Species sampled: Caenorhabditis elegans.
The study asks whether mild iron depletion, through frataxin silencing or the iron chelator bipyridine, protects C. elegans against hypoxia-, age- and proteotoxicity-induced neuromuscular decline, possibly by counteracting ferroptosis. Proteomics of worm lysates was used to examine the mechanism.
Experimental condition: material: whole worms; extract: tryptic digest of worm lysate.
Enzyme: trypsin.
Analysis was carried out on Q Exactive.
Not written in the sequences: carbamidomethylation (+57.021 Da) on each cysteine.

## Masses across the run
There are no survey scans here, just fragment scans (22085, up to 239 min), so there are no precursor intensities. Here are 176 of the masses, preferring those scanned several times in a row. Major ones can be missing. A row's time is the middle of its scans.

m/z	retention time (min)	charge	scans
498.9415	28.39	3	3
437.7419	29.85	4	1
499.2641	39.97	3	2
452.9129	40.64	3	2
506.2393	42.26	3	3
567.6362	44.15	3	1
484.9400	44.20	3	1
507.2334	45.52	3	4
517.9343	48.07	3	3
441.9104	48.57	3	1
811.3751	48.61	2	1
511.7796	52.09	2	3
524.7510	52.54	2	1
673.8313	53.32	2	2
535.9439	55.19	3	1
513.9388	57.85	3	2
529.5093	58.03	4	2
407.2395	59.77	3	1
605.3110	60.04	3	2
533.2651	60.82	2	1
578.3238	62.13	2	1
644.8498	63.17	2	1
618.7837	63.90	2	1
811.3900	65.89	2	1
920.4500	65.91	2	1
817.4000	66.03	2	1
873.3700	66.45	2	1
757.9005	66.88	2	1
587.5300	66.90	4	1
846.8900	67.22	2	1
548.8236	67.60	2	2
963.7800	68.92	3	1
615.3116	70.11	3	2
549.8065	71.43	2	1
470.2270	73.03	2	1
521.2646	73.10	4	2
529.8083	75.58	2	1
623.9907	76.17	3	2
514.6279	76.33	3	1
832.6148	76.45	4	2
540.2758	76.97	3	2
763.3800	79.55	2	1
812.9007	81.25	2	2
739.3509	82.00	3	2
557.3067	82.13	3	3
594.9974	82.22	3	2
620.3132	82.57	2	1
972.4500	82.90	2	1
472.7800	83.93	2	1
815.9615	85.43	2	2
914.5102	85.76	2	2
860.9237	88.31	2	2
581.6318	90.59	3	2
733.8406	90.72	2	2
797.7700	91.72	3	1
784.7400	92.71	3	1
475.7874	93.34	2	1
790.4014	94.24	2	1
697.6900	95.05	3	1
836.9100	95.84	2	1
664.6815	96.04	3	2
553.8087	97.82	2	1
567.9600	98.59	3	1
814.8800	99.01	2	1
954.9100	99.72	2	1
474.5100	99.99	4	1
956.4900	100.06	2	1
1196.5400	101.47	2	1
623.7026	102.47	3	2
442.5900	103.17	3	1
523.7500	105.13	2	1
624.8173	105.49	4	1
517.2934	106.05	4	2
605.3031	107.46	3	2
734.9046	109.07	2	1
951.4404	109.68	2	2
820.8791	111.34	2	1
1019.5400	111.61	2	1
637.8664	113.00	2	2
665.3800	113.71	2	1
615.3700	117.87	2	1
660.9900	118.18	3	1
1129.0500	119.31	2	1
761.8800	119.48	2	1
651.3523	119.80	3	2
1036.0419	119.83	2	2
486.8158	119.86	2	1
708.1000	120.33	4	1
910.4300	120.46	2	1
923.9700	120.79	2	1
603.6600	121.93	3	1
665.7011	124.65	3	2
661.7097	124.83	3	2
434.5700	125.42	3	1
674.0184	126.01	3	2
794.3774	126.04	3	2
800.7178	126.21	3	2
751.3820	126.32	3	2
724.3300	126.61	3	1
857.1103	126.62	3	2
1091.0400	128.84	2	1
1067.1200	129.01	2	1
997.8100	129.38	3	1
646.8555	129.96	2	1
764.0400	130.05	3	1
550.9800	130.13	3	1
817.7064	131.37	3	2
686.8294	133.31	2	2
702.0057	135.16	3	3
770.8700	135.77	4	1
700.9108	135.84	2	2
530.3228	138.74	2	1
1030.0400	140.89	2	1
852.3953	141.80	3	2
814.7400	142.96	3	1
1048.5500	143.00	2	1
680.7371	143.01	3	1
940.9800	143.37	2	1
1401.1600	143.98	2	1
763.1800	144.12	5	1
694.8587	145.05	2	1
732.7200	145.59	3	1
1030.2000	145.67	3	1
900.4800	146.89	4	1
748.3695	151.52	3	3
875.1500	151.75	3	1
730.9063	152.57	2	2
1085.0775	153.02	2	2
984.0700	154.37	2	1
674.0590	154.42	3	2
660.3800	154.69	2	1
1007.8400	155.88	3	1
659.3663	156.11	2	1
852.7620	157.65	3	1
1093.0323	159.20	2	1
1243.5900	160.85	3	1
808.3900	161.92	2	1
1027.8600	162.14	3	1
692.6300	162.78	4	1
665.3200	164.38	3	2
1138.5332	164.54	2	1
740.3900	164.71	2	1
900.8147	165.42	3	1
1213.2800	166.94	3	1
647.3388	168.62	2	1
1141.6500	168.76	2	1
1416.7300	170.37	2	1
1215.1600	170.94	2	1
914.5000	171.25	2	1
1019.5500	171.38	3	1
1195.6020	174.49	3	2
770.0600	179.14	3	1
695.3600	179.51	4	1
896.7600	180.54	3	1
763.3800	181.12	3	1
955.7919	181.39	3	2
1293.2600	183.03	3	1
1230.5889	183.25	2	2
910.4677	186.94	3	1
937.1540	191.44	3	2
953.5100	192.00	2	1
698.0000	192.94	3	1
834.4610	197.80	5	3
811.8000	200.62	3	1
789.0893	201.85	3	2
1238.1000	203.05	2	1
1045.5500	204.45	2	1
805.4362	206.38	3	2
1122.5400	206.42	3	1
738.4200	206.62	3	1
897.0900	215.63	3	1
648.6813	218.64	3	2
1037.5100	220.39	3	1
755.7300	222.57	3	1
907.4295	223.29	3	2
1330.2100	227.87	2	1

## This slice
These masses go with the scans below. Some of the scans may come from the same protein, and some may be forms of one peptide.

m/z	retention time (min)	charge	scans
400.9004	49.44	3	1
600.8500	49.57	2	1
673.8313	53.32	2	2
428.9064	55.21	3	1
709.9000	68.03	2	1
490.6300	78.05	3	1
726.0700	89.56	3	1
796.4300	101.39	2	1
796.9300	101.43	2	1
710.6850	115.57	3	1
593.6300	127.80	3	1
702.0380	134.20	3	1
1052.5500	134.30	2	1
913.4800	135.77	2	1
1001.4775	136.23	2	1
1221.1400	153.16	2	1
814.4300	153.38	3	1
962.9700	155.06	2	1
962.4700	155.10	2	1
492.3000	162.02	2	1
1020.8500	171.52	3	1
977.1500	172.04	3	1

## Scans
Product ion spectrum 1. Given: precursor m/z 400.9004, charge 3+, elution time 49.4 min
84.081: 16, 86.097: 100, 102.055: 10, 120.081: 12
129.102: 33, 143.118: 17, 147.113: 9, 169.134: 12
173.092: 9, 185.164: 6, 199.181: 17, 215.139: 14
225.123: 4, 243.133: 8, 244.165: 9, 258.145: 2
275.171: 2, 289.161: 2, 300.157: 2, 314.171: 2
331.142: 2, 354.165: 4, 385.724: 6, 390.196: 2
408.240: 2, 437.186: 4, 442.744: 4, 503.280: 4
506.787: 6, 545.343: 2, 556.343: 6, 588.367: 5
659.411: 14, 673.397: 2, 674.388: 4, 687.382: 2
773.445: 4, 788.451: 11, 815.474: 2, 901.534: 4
Likeliest peptide: VAELEAAEKLK (prob. 0.99)
Source protein: T-complex protein 1 subunit beta (cct-2, P47207)
Interpreted peaks:
m/z 86.097: immonium L/I
m/z 129.102: y1-H2O+
m/z 143.118: a2+
m/z 84.081: immonium K-NH3
m/z 215.139: int EL-CO
m/z 659.411: y6+
m/z 788.451: y7+
m/z 102.055: immonium E
m/z 147.113: y1+
m/z 243.133: int EL
m/z 506.787: y9-H2O++
m/z 385.724: y7-H2O++
m/z 588.367: y5+
m/z 225.123: int EL-H2O
m/z 901.534: y8+
m/z 314.171: int AEL
m/z 300.157: b3+
m/z 258.145: int EK

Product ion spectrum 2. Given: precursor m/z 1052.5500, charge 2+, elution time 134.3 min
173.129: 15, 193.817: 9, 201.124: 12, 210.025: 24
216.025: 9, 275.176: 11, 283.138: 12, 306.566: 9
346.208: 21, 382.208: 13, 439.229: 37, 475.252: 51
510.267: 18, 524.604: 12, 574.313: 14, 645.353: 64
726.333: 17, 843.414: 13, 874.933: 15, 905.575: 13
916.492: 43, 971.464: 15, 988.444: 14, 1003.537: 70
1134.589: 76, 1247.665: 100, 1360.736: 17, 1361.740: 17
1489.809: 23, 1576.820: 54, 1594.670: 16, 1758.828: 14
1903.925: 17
Likeliest peptide: TVAGAGASEILMSSAIAVEAQK (prob. 0.99)
Source protein: T-complex protein 1 subunit beta (cct-2, P47207)
Interpreted peaks:
m/z 1247.665: y12+
m/z 1134.589: y11+
m/z 1003.537: y10+
m/z 645.353: y6+
m/z 1576.820: y15+
m/z 475.252: y4+
m/z 916.492: y9+
m/z 439.229: b6-H2O+
m/z 1489.809: y14+
m/z 346.208: y3+
m/z 510.267: b7-H2O+
m/z 726.333: b9-H2O+
m/z 1361.740: y13+ isotope
m/z 1360.736: y13+
m/z 173.129: a2+
m/z 574.313: y5+
m/z 382.208: b5-H2O+
m/z 201.124: b2+
m/z 275.176: y2+

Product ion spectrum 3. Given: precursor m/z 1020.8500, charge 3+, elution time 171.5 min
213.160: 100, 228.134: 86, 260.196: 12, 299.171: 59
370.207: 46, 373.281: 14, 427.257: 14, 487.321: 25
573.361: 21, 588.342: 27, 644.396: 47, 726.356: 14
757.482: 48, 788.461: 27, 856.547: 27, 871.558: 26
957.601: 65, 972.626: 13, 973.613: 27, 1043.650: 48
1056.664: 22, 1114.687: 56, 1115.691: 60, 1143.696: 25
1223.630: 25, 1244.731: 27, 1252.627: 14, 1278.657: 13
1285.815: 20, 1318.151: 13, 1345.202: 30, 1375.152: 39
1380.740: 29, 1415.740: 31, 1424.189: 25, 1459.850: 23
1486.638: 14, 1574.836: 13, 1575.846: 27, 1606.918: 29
Likeliest peptide: VLVDMSMTQDHEVGDGTTSVTVLAAELLK isolated at M+1 (prob. 0.80) or VLVDMSMTQ(deam)DHEVGDGTTSVTVLAAELLK (prob. 0.05)
Either deamidation, or the instrument picked a heavier isotope.
Source protein: T-complex protein 1 subunit beta (cct-2, P47207)
Interpreted peaks (best match):
m/z 213.160: b2+
m/z 957.601: y9+
m/z 757.482: y7+
m/z 644.396: y6+
m/z 856.547: y8+
m/z 1244.731: y12+
m/z 1424.189: y27++
m/z 1143.696: y11+
m/z 1056.664: y10+
m/z 573.361: y5+
m/z 373.281: y3+
m/z 427.257: b4+
m/z 260.196: y2+

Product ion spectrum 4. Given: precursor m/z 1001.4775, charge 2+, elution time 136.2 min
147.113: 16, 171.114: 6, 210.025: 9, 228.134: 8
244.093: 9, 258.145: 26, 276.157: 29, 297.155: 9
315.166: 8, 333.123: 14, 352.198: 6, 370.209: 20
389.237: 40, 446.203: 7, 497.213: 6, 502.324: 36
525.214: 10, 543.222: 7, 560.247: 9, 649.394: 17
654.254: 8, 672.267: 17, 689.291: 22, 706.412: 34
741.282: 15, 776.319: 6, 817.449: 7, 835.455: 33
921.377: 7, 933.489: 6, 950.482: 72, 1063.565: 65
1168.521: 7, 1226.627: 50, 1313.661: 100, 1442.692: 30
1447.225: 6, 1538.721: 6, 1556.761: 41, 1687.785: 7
Likeliest peptide: LGGSMNESYLDEGFLLEK (prob. 0.99)
Source protein: T-complex protein 1 subunit beta (cct-2, P47207)
Interpreted peaks:
m/z 1313.661: y11+
m/z 950.482: y8+
m/z 1063.565: y9+
m/z 1226.627: y10+
m/z 389.237: y3+
m/z 502.324: y4+
m/z 706.412: y6+
m/z 835.455: y7+
m/z 1442.692: y12+
m/z 276.157: y2+
m/z 258.145: y2-H2O+
m/z 689.291: b7+
m/z 649.394: y5+
m/z 672.267: b7-NH3+
m/z 147.113: y1+
m/z 333.123: int SMN
m/z 560.247: b6+
m/z 244.093: int NE
m/z 297.155: b4-H2O+
m/z 228.134: b3+
m/z 315.166: b4+
m/z 543.222: b6-NH3+
m/z 921.377: b9-H2O+
m/z 1687.785: y14+
m/z 446.203: b5+
m/z 817.449: y7-H2O+
m/z 776.319: b8+
m/z 171.114: b2+

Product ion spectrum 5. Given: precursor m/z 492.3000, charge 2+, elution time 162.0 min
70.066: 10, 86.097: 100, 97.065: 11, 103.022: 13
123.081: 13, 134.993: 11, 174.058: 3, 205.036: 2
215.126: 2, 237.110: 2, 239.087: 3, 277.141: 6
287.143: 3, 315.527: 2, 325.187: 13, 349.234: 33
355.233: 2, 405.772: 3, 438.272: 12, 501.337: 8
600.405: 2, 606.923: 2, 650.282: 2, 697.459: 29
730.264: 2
Likeliest peptide: (ac)-MLPVQILK (prob. 0.99)
Source protein: T-complex protein 1 subunit beta (cct-2, P47207)
Interpreted peaks:
m/z 86.097: immonium L/I
m/z 349.234: y6++
m/z 697.459: y6+
m/z 325.187: int PVQ
m/z 438.272: int LPVQ
m/z 70.066: immonium P
m/z 501.337: y4+
m/z 287.143: b2+
m/z 405.772: y7++
m/z 174.058: b1+
m/z 600.405: y5+
m/z 355.233: int QIL

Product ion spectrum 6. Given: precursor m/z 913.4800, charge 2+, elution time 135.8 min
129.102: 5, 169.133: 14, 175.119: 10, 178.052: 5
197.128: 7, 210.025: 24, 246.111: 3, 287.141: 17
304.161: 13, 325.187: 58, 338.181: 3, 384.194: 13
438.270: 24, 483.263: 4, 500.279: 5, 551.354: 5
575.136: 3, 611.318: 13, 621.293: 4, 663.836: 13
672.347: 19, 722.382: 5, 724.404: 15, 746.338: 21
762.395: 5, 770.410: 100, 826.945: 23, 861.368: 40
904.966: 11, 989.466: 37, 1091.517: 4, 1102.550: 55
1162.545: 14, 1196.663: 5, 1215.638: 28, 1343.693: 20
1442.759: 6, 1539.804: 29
Relative to scan 5, this peptide measures about 842.36 Da heavier. Recurring here: scan 5's b2+. Moved by the same mass, divided by the ion's charge: scan 5's y4+ to 1343.693 (y11+ here), y5+ to 1442.759 (y12+ here), y6+ to 1539.804 (y13+ here), y6++ to 770.410 (y13++ here), y7++ to 826.945 (y14++ here).
Likeliest peptide: (ac)-MLPVQILKDNAQEER (prob. 0.99)
Source protein: T-complex protein 1 subunit beta (cct-2, P47207)
Interpreted peaks:
m/z 770.410: y13++
m/z 325.187: int PVQ
m/z 1102.550: y9+
m/z 861.368: y7+
m/z 989.466: y8+
m/z 1539.804: y13+
m/z 1215.638: y10+
m/z 438.270: int LPVQ
m/z 826.945: y14++
m/z 746.338: y6+
m/z 1343.693: y11+
m/z 672.347: y11++
m/z 287.141: b2+
m/z 724.404: b6+
m/z 169.133: int PV-CO
m/z 304.161: y2+
m/z 611.318: b5+
m/z 384.194: b3+
m/z 663.836: y11-NH3++
m/z 904.966: prec-NH3++
m/z 175.119: y1+
m/z 197.128: int PV
m/z 1442.759: y12+
m/z 551.354: int PVQIL
m/z 483.263: b4+

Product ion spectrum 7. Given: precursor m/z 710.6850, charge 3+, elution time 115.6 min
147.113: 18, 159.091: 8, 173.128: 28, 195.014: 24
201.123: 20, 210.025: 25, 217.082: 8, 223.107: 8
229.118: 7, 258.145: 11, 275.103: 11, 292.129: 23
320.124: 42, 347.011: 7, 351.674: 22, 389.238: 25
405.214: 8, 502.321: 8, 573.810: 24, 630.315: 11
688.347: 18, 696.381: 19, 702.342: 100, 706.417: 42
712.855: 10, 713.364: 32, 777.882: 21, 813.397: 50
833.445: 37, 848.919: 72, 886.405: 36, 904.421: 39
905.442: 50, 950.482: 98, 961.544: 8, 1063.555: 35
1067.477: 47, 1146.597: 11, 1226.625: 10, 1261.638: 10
Relative to scan 4, this peptide measures about 128.09 Da heavier. Recurring here: that scan's y1+, y3+, y4+, y6+, y8+, y9+ and y10+. Shifted by that mass: scan 4's b6+ to 688.347 (b7+ here), b8+ to 904.421 (b9+ here).
Likeliest peptide: KLGGSMNESYLDEGFLLEK (prob. 0.90)
Source protein: T-complex protein 1 subunit beta (cct-2, P47207)
Interpreted peaks:
m/z 950.482: y8+
m/z 1067.477: b10+
m/z 706.417: y6+
m/z 904.421: b9+
m/z 886.405: b9-H2O+
m/z 1063.555: y9+
m/z 389.238: y3+
m/z 688.347: b7+
m/z 147.113: y1+
m/z 258.145: y2-H2O+
m/z 1226.625: y10+
m/z 712.855: y12-H2O++
m/z 502.321: y4+

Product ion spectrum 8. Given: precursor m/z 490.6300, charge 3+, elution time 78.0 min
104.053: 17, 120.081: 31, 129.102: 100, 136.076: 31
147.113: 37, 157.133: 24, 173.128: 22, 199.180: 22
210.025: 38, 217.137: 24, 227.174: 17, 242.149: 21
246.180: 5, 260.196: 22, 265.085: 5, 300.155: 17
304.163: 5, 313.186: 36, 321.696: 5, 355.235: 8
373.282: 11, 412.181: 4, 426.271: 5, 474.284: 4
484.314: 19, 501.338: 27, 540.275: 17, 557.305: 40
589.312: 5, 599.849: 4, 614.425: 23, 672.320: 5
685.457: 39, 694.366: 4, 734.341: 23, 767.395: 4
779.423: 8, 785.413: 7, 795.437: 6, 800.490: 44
Likeliest peptide: LKGSGNLDAIQIIK (prob. 0.99)
Source protein: T-complex protein 1 subunit beta (cct-2, P47207)
Interpreted peaks:
m/z 129.102: y1-H2O+
m/z 800.490: y7+
m/z 557.305: b6+
m/z 685.457: y6+
m/z 147.113: y1+
m/z 313.186: int AIQ
m/z 501.338: y4+
m/z 614.425: y5+
m/z 260.196: y2+
m/z 484.314: y4-NH3+
m/z 300.155: int LDA
m/z 540.275: b6-NH3+
m/z 373.282: y3+
m/z 355.235: int IQI
m/z 785.413: b8+
m/z 426.271: int AIQI
m/z 767.395: b8-H2O+

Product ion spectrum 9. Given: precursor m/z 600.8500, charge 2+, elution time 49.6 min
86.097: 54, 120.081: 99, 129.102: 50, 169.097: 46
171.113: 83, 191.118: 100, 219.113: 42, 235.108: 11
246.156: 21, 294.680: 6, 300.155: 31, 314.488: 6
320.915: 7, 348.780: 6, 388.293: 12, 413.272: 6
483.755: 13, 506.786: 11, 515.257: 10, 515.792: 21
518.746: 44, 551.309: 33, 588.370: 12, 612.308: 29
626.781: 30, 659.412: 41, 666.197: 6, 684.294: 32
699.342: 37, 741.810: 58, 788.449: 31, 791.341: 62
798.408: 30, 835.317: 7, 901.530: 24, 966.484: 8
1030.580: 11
Same neutral mass as scan 1, in a different charge state and at about the same time. Shared peaks include that scan's b3+, y5+, y6+, y7+ and y8+.
Likeliest peptide: VAELEAAEKLK (prob. 0.90)
Source protein: T-complex protein 1 subunit beta (cct-2, P47207)
Interpreted peaks:
m/z 171.113: b2+
m/z 86.097: immonium L/I
m/z 129.102: y1-H2O+
m/z 659.412: y6+
m/z 551.309: y10++
m/z 788.449: y7+
m/z 300.155: b3+
m/z 901.530: y8+
m/z 515.792: y9++
m/z 588.370: y5+
m/z 388.293: y3+
m/z 506.786: y9-H2O++
m/z 1030.580: y9+
Probable co-eluting peptide: AYPAVSPPGDAR (2+), giving b2+ 235.108, y2+ 246.156, y5+ 515.257, y6+ 612.308, y7+ 699.342, y8+ 798.408

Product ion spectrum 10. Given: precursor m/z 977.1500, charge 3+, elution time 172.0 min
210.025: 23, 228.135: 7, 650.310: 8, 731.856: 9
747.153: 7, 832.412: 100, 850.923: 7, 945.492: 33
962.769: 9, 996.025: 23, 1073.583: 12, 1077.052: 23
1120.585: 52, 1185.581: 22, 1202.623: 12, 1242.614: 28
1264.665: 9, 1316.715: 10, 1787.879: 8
Likeliest peptide: LGGSMNESYLDEGFLLEKLPGMFQPR isolated at M+1 (prob. 0.60) or LGGSMN(deam)ESYLDEGFLLEKLPGMFQPR (prob. 0.30)
Either deamidation, or the instrument picked a heavier isotope.
Source protein: T-complex protein 1 subunit beta (cct-2, P47207)
Interpreted peaks (best match):
m/z 832.412: y7+
m/z 1120.585: y19++
m/z 945.492: y8+
m/z 1077.052: y18++
m/z 1185.581: y10-NH3+
m/z 1202.623: y10+
m/z 1073.583: y9+
m/z 228.135: b3+

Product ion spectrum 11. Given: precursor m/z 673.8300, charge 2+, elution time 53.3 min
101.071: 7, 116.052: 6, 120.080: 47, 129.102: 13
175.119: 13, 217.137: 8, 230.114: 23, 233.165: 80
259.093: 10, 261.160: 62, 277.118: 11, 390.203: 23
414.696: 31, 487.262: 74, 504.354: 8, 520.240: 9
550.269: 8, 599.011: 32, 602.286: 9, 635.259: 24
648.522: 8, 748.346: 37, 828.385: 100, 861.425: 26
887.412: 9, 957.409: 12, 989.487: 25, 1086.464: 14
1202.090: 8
Likeliest peptide: GATQQILDESER (prob. 0.99)
Source protein: T-complex protein 1 subunit beta (cct-2, P47207)
Interpreted peaks:
m/z 748.346: y6+
m/z 861.425: y7+
m/z 989.487: y8+
m/z 635.259: y5+
m/z 230.114: b3+
m/z 175.119: y1+
m/z 520.240: y4+
m/z 550.269: y9-H2O++
m/z 101.071: a2+
Probable co-eluting peptide: IFEEPEDPQSR (2+), giving b2+ 261.160, b3+ 390.203, y4+ 487.262, y5+ 602.286, y7+ 828.385, y9+ 1086.464

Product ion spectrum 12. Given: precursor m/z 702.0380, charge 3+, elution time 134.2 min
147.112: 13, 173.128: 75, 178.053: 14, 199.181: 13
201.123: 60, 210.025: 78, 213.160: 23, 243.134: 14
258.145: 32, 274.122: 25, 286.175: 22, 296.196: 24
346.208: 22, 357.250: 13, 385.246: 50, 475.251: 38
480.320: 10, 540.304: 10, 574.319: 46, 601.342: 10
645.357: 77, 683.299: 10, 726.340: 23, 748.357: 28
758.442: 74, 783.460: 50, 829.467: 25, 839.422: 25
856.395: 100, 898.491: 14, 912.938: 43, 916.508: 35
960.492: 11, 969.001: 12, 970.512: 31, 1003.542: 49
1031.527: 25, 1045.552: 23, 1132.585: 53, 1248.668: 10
The same neutral mass as scan 2, at another charge and at about the same time. Shared peaks include that scan's b2+, y3+, y4+, y5+, y6+, y9+ and y10+.
Likeliest peptide: TVAGAGASEILMSSAIAVEAQK (prob. 0.99)
Source protein: T-complex protein 1 subunit beta (cct-2, P47207)
Interpreted peaks:
m/z 645.357: y6+
m/z 173.128: a2+
m/z 758.442: y7+
m/z 201.123: b2+
m/z 1003.542: y10+
m/z 574.319: y5+
m/z 475.251: y4+
m/z 916.508: y9+
m/z 258.145: y2-NH3+
m/z 970.512: b11+
m/z 839.422: b10-H2O+
m/z 726.340: b9-H2O+
m/z 346.208: y3+
m/z 898.491: y9-H2O+
m/z 243.134: int EI
m/z 147.112: y1+

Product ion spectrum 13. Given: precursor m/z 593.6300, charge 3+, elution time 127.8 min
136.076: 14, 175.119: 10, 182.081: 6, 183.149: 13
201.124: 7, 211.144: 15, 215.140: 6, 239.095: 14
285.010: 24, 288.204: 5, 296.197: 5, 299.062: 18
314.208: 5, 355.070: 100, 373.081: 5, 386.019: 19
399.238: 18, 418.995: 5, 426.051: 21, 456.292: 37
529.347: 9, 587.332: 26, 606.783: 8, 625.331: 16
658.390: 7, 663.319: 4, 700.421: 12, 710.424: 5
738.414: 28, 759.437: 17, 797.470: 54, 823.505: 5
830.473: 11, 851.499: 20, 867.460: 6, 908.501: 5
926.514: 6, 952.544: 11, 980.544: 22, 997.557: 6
Likeliest peptide: LCMVSSAAEATEQILR (prob. 0.90)
Source protein: T-complex protein 1 subunit beta (cct-2, P47207)
Interpreted peaks:
m/z 759.437: y6+
m/z 830.473: y7+
m/z 175.119: y1+
m/z 529.347: y4+
m/z 658.390: y5+
m/z 288.204: y2+
Probable co-eluting peptide: LREPELLEPLMPAIR (3+), giving b3+ 399.238, y4+ 456.292, y5+ 587.332, b5+ 625.331, y6+ 700.421, b6+ 738.414, y7+ 797.470, b7+ 851.499, y8+ 926.514, b8+ 980.544

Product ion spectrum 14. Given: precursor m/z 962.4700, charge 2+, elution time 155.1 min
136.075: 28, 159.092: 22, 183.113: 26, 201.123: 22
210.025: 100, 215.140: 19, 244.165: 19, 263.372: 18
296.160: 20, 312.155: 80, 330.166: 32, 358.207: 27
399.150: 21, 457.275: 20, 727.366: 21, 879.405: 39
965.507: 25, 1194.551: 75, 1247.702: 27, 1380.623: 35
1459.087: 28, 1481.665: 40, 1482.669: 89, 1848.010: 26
Likeliest peptide: VTEITWDSLFCDVNPK (prob. 0.90)
Source protein: Coronin-like protein cor-1 (cor-1, Q21624)
Interpreted peaks:
m/z 312.155: b3-H2O+
m/z 1194.551: y10+
m/z 1481.665: y12+
m/z 879.405: y7+
m/z 1380.623: y11+
m/z 330.166: b3+
m/z 358.207: y3+
m/z 183.113: b2-H2O+
m/z 159.092: immonium W
m/z 201.123: b2+
m/z 457.275: y4+
m/z 215.140: int IT
m/z 244.165: y2+

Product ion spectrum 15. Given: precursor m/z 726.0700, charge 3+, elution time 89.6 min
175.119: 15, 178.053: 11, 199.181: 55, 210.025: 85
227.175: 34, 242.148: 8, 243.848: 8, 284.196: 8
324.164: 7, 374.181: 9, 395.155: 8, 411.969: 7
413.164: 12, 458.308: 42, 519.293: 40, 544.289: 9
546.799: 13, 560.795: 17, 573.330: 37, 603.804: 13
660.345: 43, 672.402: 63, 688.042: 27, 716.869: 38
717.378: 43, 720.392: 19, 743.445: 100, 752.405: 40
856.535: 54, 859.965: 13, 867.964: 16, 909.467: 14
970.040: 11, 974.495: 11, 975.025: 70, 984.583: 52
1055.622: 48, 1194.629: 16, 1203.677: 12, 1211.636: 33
Likeliest peptide: ILSQHKEHFAQLAVDAVLR isolated at M+1 (prob. 0.99)
Source protein: T-complex protein 1 subunit beta (cct-2, P47207)
Interpreted peaks:
m/z 743.445: y7+
m/z 975.025: y17++
m/z 672.402: y6+
m/z 199.181: a2+
m/z 856.535: y8+
m/z 984.583: y9+
m/z 1055.622: y10+
m/z 660.345: b11++
m/z 458.308: y4+
m/z 752.405: b13++
m/z 573.330: y5+
m/z 227.175: b2+
m/z 688.042: y18+++
m/z 560.795: b9++
m/z 175.119: y1+
m/z 284.196: int LAV
m/z 242.148: int QL

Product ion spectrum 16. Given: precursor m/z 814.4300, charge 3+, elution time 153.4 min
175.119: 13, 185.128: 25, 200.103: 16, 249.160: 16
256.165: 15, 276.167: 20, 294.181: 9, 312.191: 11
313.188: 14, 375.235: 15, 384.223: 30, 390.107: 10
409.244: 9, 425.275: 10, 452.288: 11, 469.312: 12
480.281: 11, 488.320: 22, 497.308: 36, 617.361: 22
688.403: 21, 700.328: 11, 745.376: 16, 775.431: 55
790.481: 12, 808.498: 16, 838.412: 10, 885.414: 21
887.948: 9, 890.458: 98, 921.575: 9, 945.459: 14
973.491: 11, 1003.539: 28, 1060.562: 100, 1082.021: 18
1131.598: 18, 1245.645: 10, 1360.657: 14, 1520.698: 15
Likeliest peptide: ALAQLPTIICDNAGLDSAELVTR (prob. 0.99)
Source protein: T-complex protein 1 subunit beta (cct-2, P47207)
Interpreted peaks:
m/z 1060.562: y10+
m/z 890.458: y8+
m/z 775.431: y7+
m/z 497.308: b5+
m/z 384.223: b4+
m/z 1003.539: y9+
m/z 185.128: b2+
m/z 617.361: y5+
m/z 488.320: y4+
m/z 688.403: y6+
m/z 276.167: y2+
m/z 1131.598: y11+
m/z 808.498: b8+
m/z 200.103: int AQ
m/z 1520.698: y14+
m/z 256.165: b3+
m/z 375.235: y3+
m/z 313.188: int LAQ
m/z 175.119: y1+
m/z 469.312: a5+
m/z 790.481: b8-H2O+
m/z 480.281: b5-NH3+
m/z 312.191: int LPT
m/z 700.328: int PTIICD
m/z 1245.645: y12+
m/z 390.107: int CDN
m/z 425.275: int LPTI
m/z 921.575: b9+
m/z 294.181: int LPT-H2O

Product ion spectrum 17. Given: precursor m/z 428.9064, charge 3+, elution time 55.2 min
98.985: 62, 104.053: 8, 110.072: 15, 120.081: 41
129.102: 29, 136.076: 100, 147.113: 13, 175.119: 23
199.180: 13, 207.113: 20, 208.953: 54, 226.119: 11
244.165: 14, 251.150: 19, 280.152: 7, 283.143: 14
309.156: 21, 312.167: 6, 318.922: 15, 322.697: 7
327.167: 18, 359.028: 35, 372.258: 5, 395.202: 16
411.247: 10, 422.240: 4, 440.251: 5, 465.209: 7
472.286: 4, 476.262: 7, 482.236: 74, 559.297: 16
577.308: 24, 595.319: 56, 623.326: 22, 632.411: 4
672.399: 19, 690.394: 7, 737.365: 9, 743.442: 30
Likeliest peptide: IHPQTIISGYR (prob. 0.99)
Source protein: T-complex protein 1 subunit beta (cct-2, P47207)
Interpreted peaks:
m/z 136.076: immonium Y
m/z 482.236: y4+
m/z 595.319: y5+
m/z 577.308: b5+
m/z 175.119: y1+
m/z 309.156: int PQT-H2O
m/z 251.150: b2+
m/z 327.167: int PQT
m/z 559.297: b5-H2O+
m/z 395.202: y3+
m/z 110.072: immonium H
m/z 226.119: int PQ
m/z 465.209: y4-NH3+
m/z 280.152: b5-H2O++
m/z 690.394: b6+
m/z 476.262: b4+
m/z 440.251: int PQTI

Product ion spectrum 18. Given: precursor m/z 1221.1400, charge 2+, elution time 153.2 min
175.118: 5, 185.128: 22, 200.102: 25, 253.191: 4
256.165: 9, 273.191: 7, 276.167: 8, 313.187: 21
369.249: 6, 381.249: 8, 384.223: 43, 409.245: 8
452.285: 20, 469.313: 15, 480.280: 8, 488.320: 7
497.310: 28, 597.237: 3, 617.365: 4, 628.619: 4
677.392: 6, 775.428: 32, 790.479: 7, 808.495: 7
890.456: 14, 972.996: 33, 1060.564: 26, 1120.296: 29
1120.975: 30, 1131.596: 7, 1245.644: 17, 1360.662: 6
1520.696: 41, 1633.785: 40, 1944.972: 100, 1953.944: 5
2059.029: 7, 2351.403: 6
The same neutral mass as scan 16, in a different charge state and at about the same time. Shared peaks include that scan's y4+, y5+, y7+, y8+, y10+, y11+, y12+ and y14+.
Likeliest peptide: ALAQLPTIICDNAGLDSAELVTR (prob. 0.99)
Source protein: T-complex protein 1 subunit beta (cct-2, P47207)
Interpreted peaks:
m/z 1944.972: y18+
m/z 384.223: b4+
m/z 1520.696: y14+
m/z 1633.785: y15+
m/z 972.996: y18++
m/z 775.428: y7+
m/z 497.310: b5+
m/z 1060.564: y10+
m/z 200.102: int AQ
m/z 185.128: b2+
m/z 313.187: int LAQ
m/z 1245.644: y12+
m/z 469.313: a5+
m/z 890.456: y8+
m/z 256.165: b3+
m/z 480.280: b5-NH3+
m/z 276.167: y2+
m/z 488.320: y4+
m/z 1131.596: y11+
m/z 808.495: b8+
m/z 790.479: b8-H2O+
m/z 1360.662: y13+
m/z 677.392: b7-H2O+
m/z 1953.944: b19+
m/z 175.118: y1+
m/z 617.365: y5+

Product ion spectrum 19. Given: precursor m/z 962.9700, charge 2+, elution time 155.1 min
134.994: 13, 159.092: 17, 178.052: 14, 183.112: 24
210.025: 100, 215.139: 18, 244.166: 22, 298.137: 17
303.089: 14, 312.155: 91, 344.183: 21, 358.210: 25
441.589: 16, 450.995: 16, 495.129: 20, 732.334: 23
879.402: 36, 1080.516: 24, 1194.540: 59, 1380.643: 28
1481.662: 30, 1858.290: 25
Likeliest peptide: VTEITWDSLFCDVNPK isolated at M+1 (prob. 0.90)
Source protein: Coronin-like protein cor-1 (cor-1, Q21624)
Interpreted peaks:
m/z 312.155: b3-H2O+
m/z 1194.540: y10+
m/z 879.402: y7+
m/z 1481.662: y12+
m/z 1380.643: y11+
m/z 358.210: y3+
m/z 183.112: b2-H2O+
m/z 732.334: y6+
m/z 244.166: y2+
m/z 344.183: int TEI
m/z 215.139: int IT
m/z 159.092: immonium W

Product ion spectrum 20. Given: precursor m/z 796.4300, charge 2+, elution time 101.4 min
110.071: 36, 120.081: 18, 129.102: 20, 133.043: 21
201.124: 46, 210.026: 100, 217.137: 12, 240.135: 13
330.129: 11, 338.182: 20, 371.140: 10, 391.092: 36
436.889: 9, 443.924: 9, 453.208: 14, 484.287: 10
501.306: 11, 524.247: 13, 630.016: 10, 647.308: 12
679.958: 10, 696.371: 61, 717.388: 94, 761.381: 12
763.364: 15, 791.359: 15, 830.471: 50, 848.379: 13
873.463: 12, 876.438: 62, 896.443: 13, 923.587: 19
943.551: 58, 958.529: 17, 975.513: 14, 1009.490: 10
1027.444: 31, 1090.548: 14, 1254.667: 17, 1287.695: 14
Likeliest peptide: SLHDALCVLVTHVK (prob. 0.90)
Source protein: T-complex protein 1 subunit beta (cct-2, P47207)
Interpreted peaks:
m/z 696.371: y12++
m/z 201.124: b2+
m/z 110.071: immonium H
m/z 133.043: immonium C(cam)
m/z 338.182: b3+
m/z 129.102: y1-H2O+
m/z 1254.667: y11+
m/z 453.208: b4+
m/z 524.247: b5+
m/z 484.287: y4+

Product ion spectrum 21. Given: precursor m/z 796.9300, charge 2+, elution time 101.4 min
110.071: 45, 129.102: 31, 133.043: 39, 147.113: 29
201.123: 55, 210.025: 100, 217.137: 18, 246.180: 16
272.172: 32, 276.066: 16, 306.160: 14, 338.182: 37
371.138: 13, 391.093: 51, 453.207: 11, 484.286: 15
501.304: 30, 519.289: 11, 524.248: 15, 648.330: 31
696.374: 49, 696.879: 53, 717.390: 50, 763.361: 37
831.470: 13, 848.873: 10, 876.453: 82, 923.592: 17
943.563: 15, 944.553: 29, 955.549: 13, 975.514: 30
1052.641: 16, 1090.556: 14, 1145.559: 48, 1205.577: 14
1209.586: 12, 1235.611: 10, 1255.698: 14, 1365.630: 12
Likeliest peptide: SLHDALCVLVTHVK isolated at M+1 (prob. 0.99)
Source protein: T-complex protein 1 subunit beta (cct-2, P47207)
Interpreted peaks:
m/z 201.123: b2+
m/z 696.879: y12++ isotope
m/z 696.374: y12++
m/z 110.071: immonium H
m/z 133.043: immonium C(cam)
m/z 338.182: b3+
m/z 129.102: y1-H2O+
m/z 147.113: y1+
m/z 246.180: y2+
m/z 524.248: b5+
m/z 484.286: y4+
m/z 1090.556: b10-H2O+
m/z 955.549: y8+
m/z 453.207: b4+

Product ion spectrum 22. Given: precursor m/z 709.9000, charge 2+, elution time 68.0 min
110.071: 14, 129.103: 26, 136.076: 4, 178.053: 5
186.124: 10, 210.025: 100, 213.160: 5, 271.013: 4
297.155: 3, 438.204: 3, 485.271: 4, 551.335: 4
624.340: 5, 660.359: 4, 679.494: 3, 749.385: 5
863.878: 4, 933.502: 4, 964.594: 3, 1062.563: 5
Likeliest peptide: VAGKEALAVEAFGR isolated at M+1 (prob. 0.90)
Source protein: T-complex protein 1 subunit beta (cct-2, P47207)
Interpreted peaks:
m/z 749.385: y7+
m/z 1062.563: y10+
m/z 624.340: y12++
m/z 660.359: y6-H2O+
m/z 933.502: y9+
m/z 485.271: b5+

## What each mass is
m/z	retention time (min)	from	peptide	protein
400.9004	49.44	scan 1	VAELEAAEKLK	cct-2
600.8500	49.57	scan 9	VAELEAAEKLK	cct-2
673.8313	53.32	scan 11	GATQQILDESER	cct-2
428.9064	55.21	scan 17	IHPQTIISGYR	cct-2
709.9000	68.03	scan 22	VAGKEALAVEAFGR isolated at M+1	cct-2
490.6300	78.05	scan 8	LKGSGNLDAIQIIK	cct-2
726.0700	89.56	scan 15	ILSQHKEHFAQLAVDAVLR isolated at M+1	cct-2
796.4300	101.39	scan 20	SLHDALCVLVTHVK	cct-2
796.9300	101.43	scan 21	SLHDALCVLVTHVK isolated at M+1	cct-2
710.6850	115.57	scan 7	KLGGSMNESYLDEGFLLEK	cct-2
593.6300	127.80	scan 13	LCMVSSAAEATEQILR	cct-2
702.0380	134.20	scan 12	TVAGAGASEILMSSAIAVEAQK	cct-2
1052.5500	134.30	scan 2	TVAGAGASEILMSSAIAVEAQK	cct-2
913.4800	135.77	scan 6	(ac)-MLPVQILKDNAQEER	cct-2
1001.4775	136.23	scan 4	LGGSMNESYLDEGFLLEK	cct-2
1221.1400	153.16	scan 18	ALAQLPTIICDNAGLDSAELVTR	cct-2
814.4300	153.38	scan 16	ALAQLPTIICDNAGLDSAELVTR	cct-2
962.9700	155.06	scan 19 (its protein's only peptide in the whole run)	VTEITWDSLFCDVNPK isolated at M+1	cor-1 (rests on one peptide)
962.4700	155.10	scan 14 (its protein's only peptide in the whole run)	VTEITWDSLFCDVNPK	cor-1 (rests on one peptide)
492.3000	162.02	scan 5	(ac)-MLPVQILK	cct-2
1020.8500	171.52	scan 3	VLVDMSMTQDHEVGDGTTSVTVLAAELLK isolated at M+1 (uncertain)	cct-2
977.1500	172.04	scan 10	LGGSMNESYLDEGFLLEKLPGMFQPR isolated at M+1 (uncertain)	cct-2

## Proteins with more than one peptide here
- Scans 1, 2, 3, 4, 5, 6, 7, 8, 9, 10, 11, 12, 13, 15, 16, 17, 18, 20, 21 and 22: 16 peptides of T-complex protein 1 subunit beta (cct-2, P47207). These scans cover residues 1-15, 80-108, 118-128, 165-224, 258-268, 371-396, 400-458 and 495-510 of its 529 residues.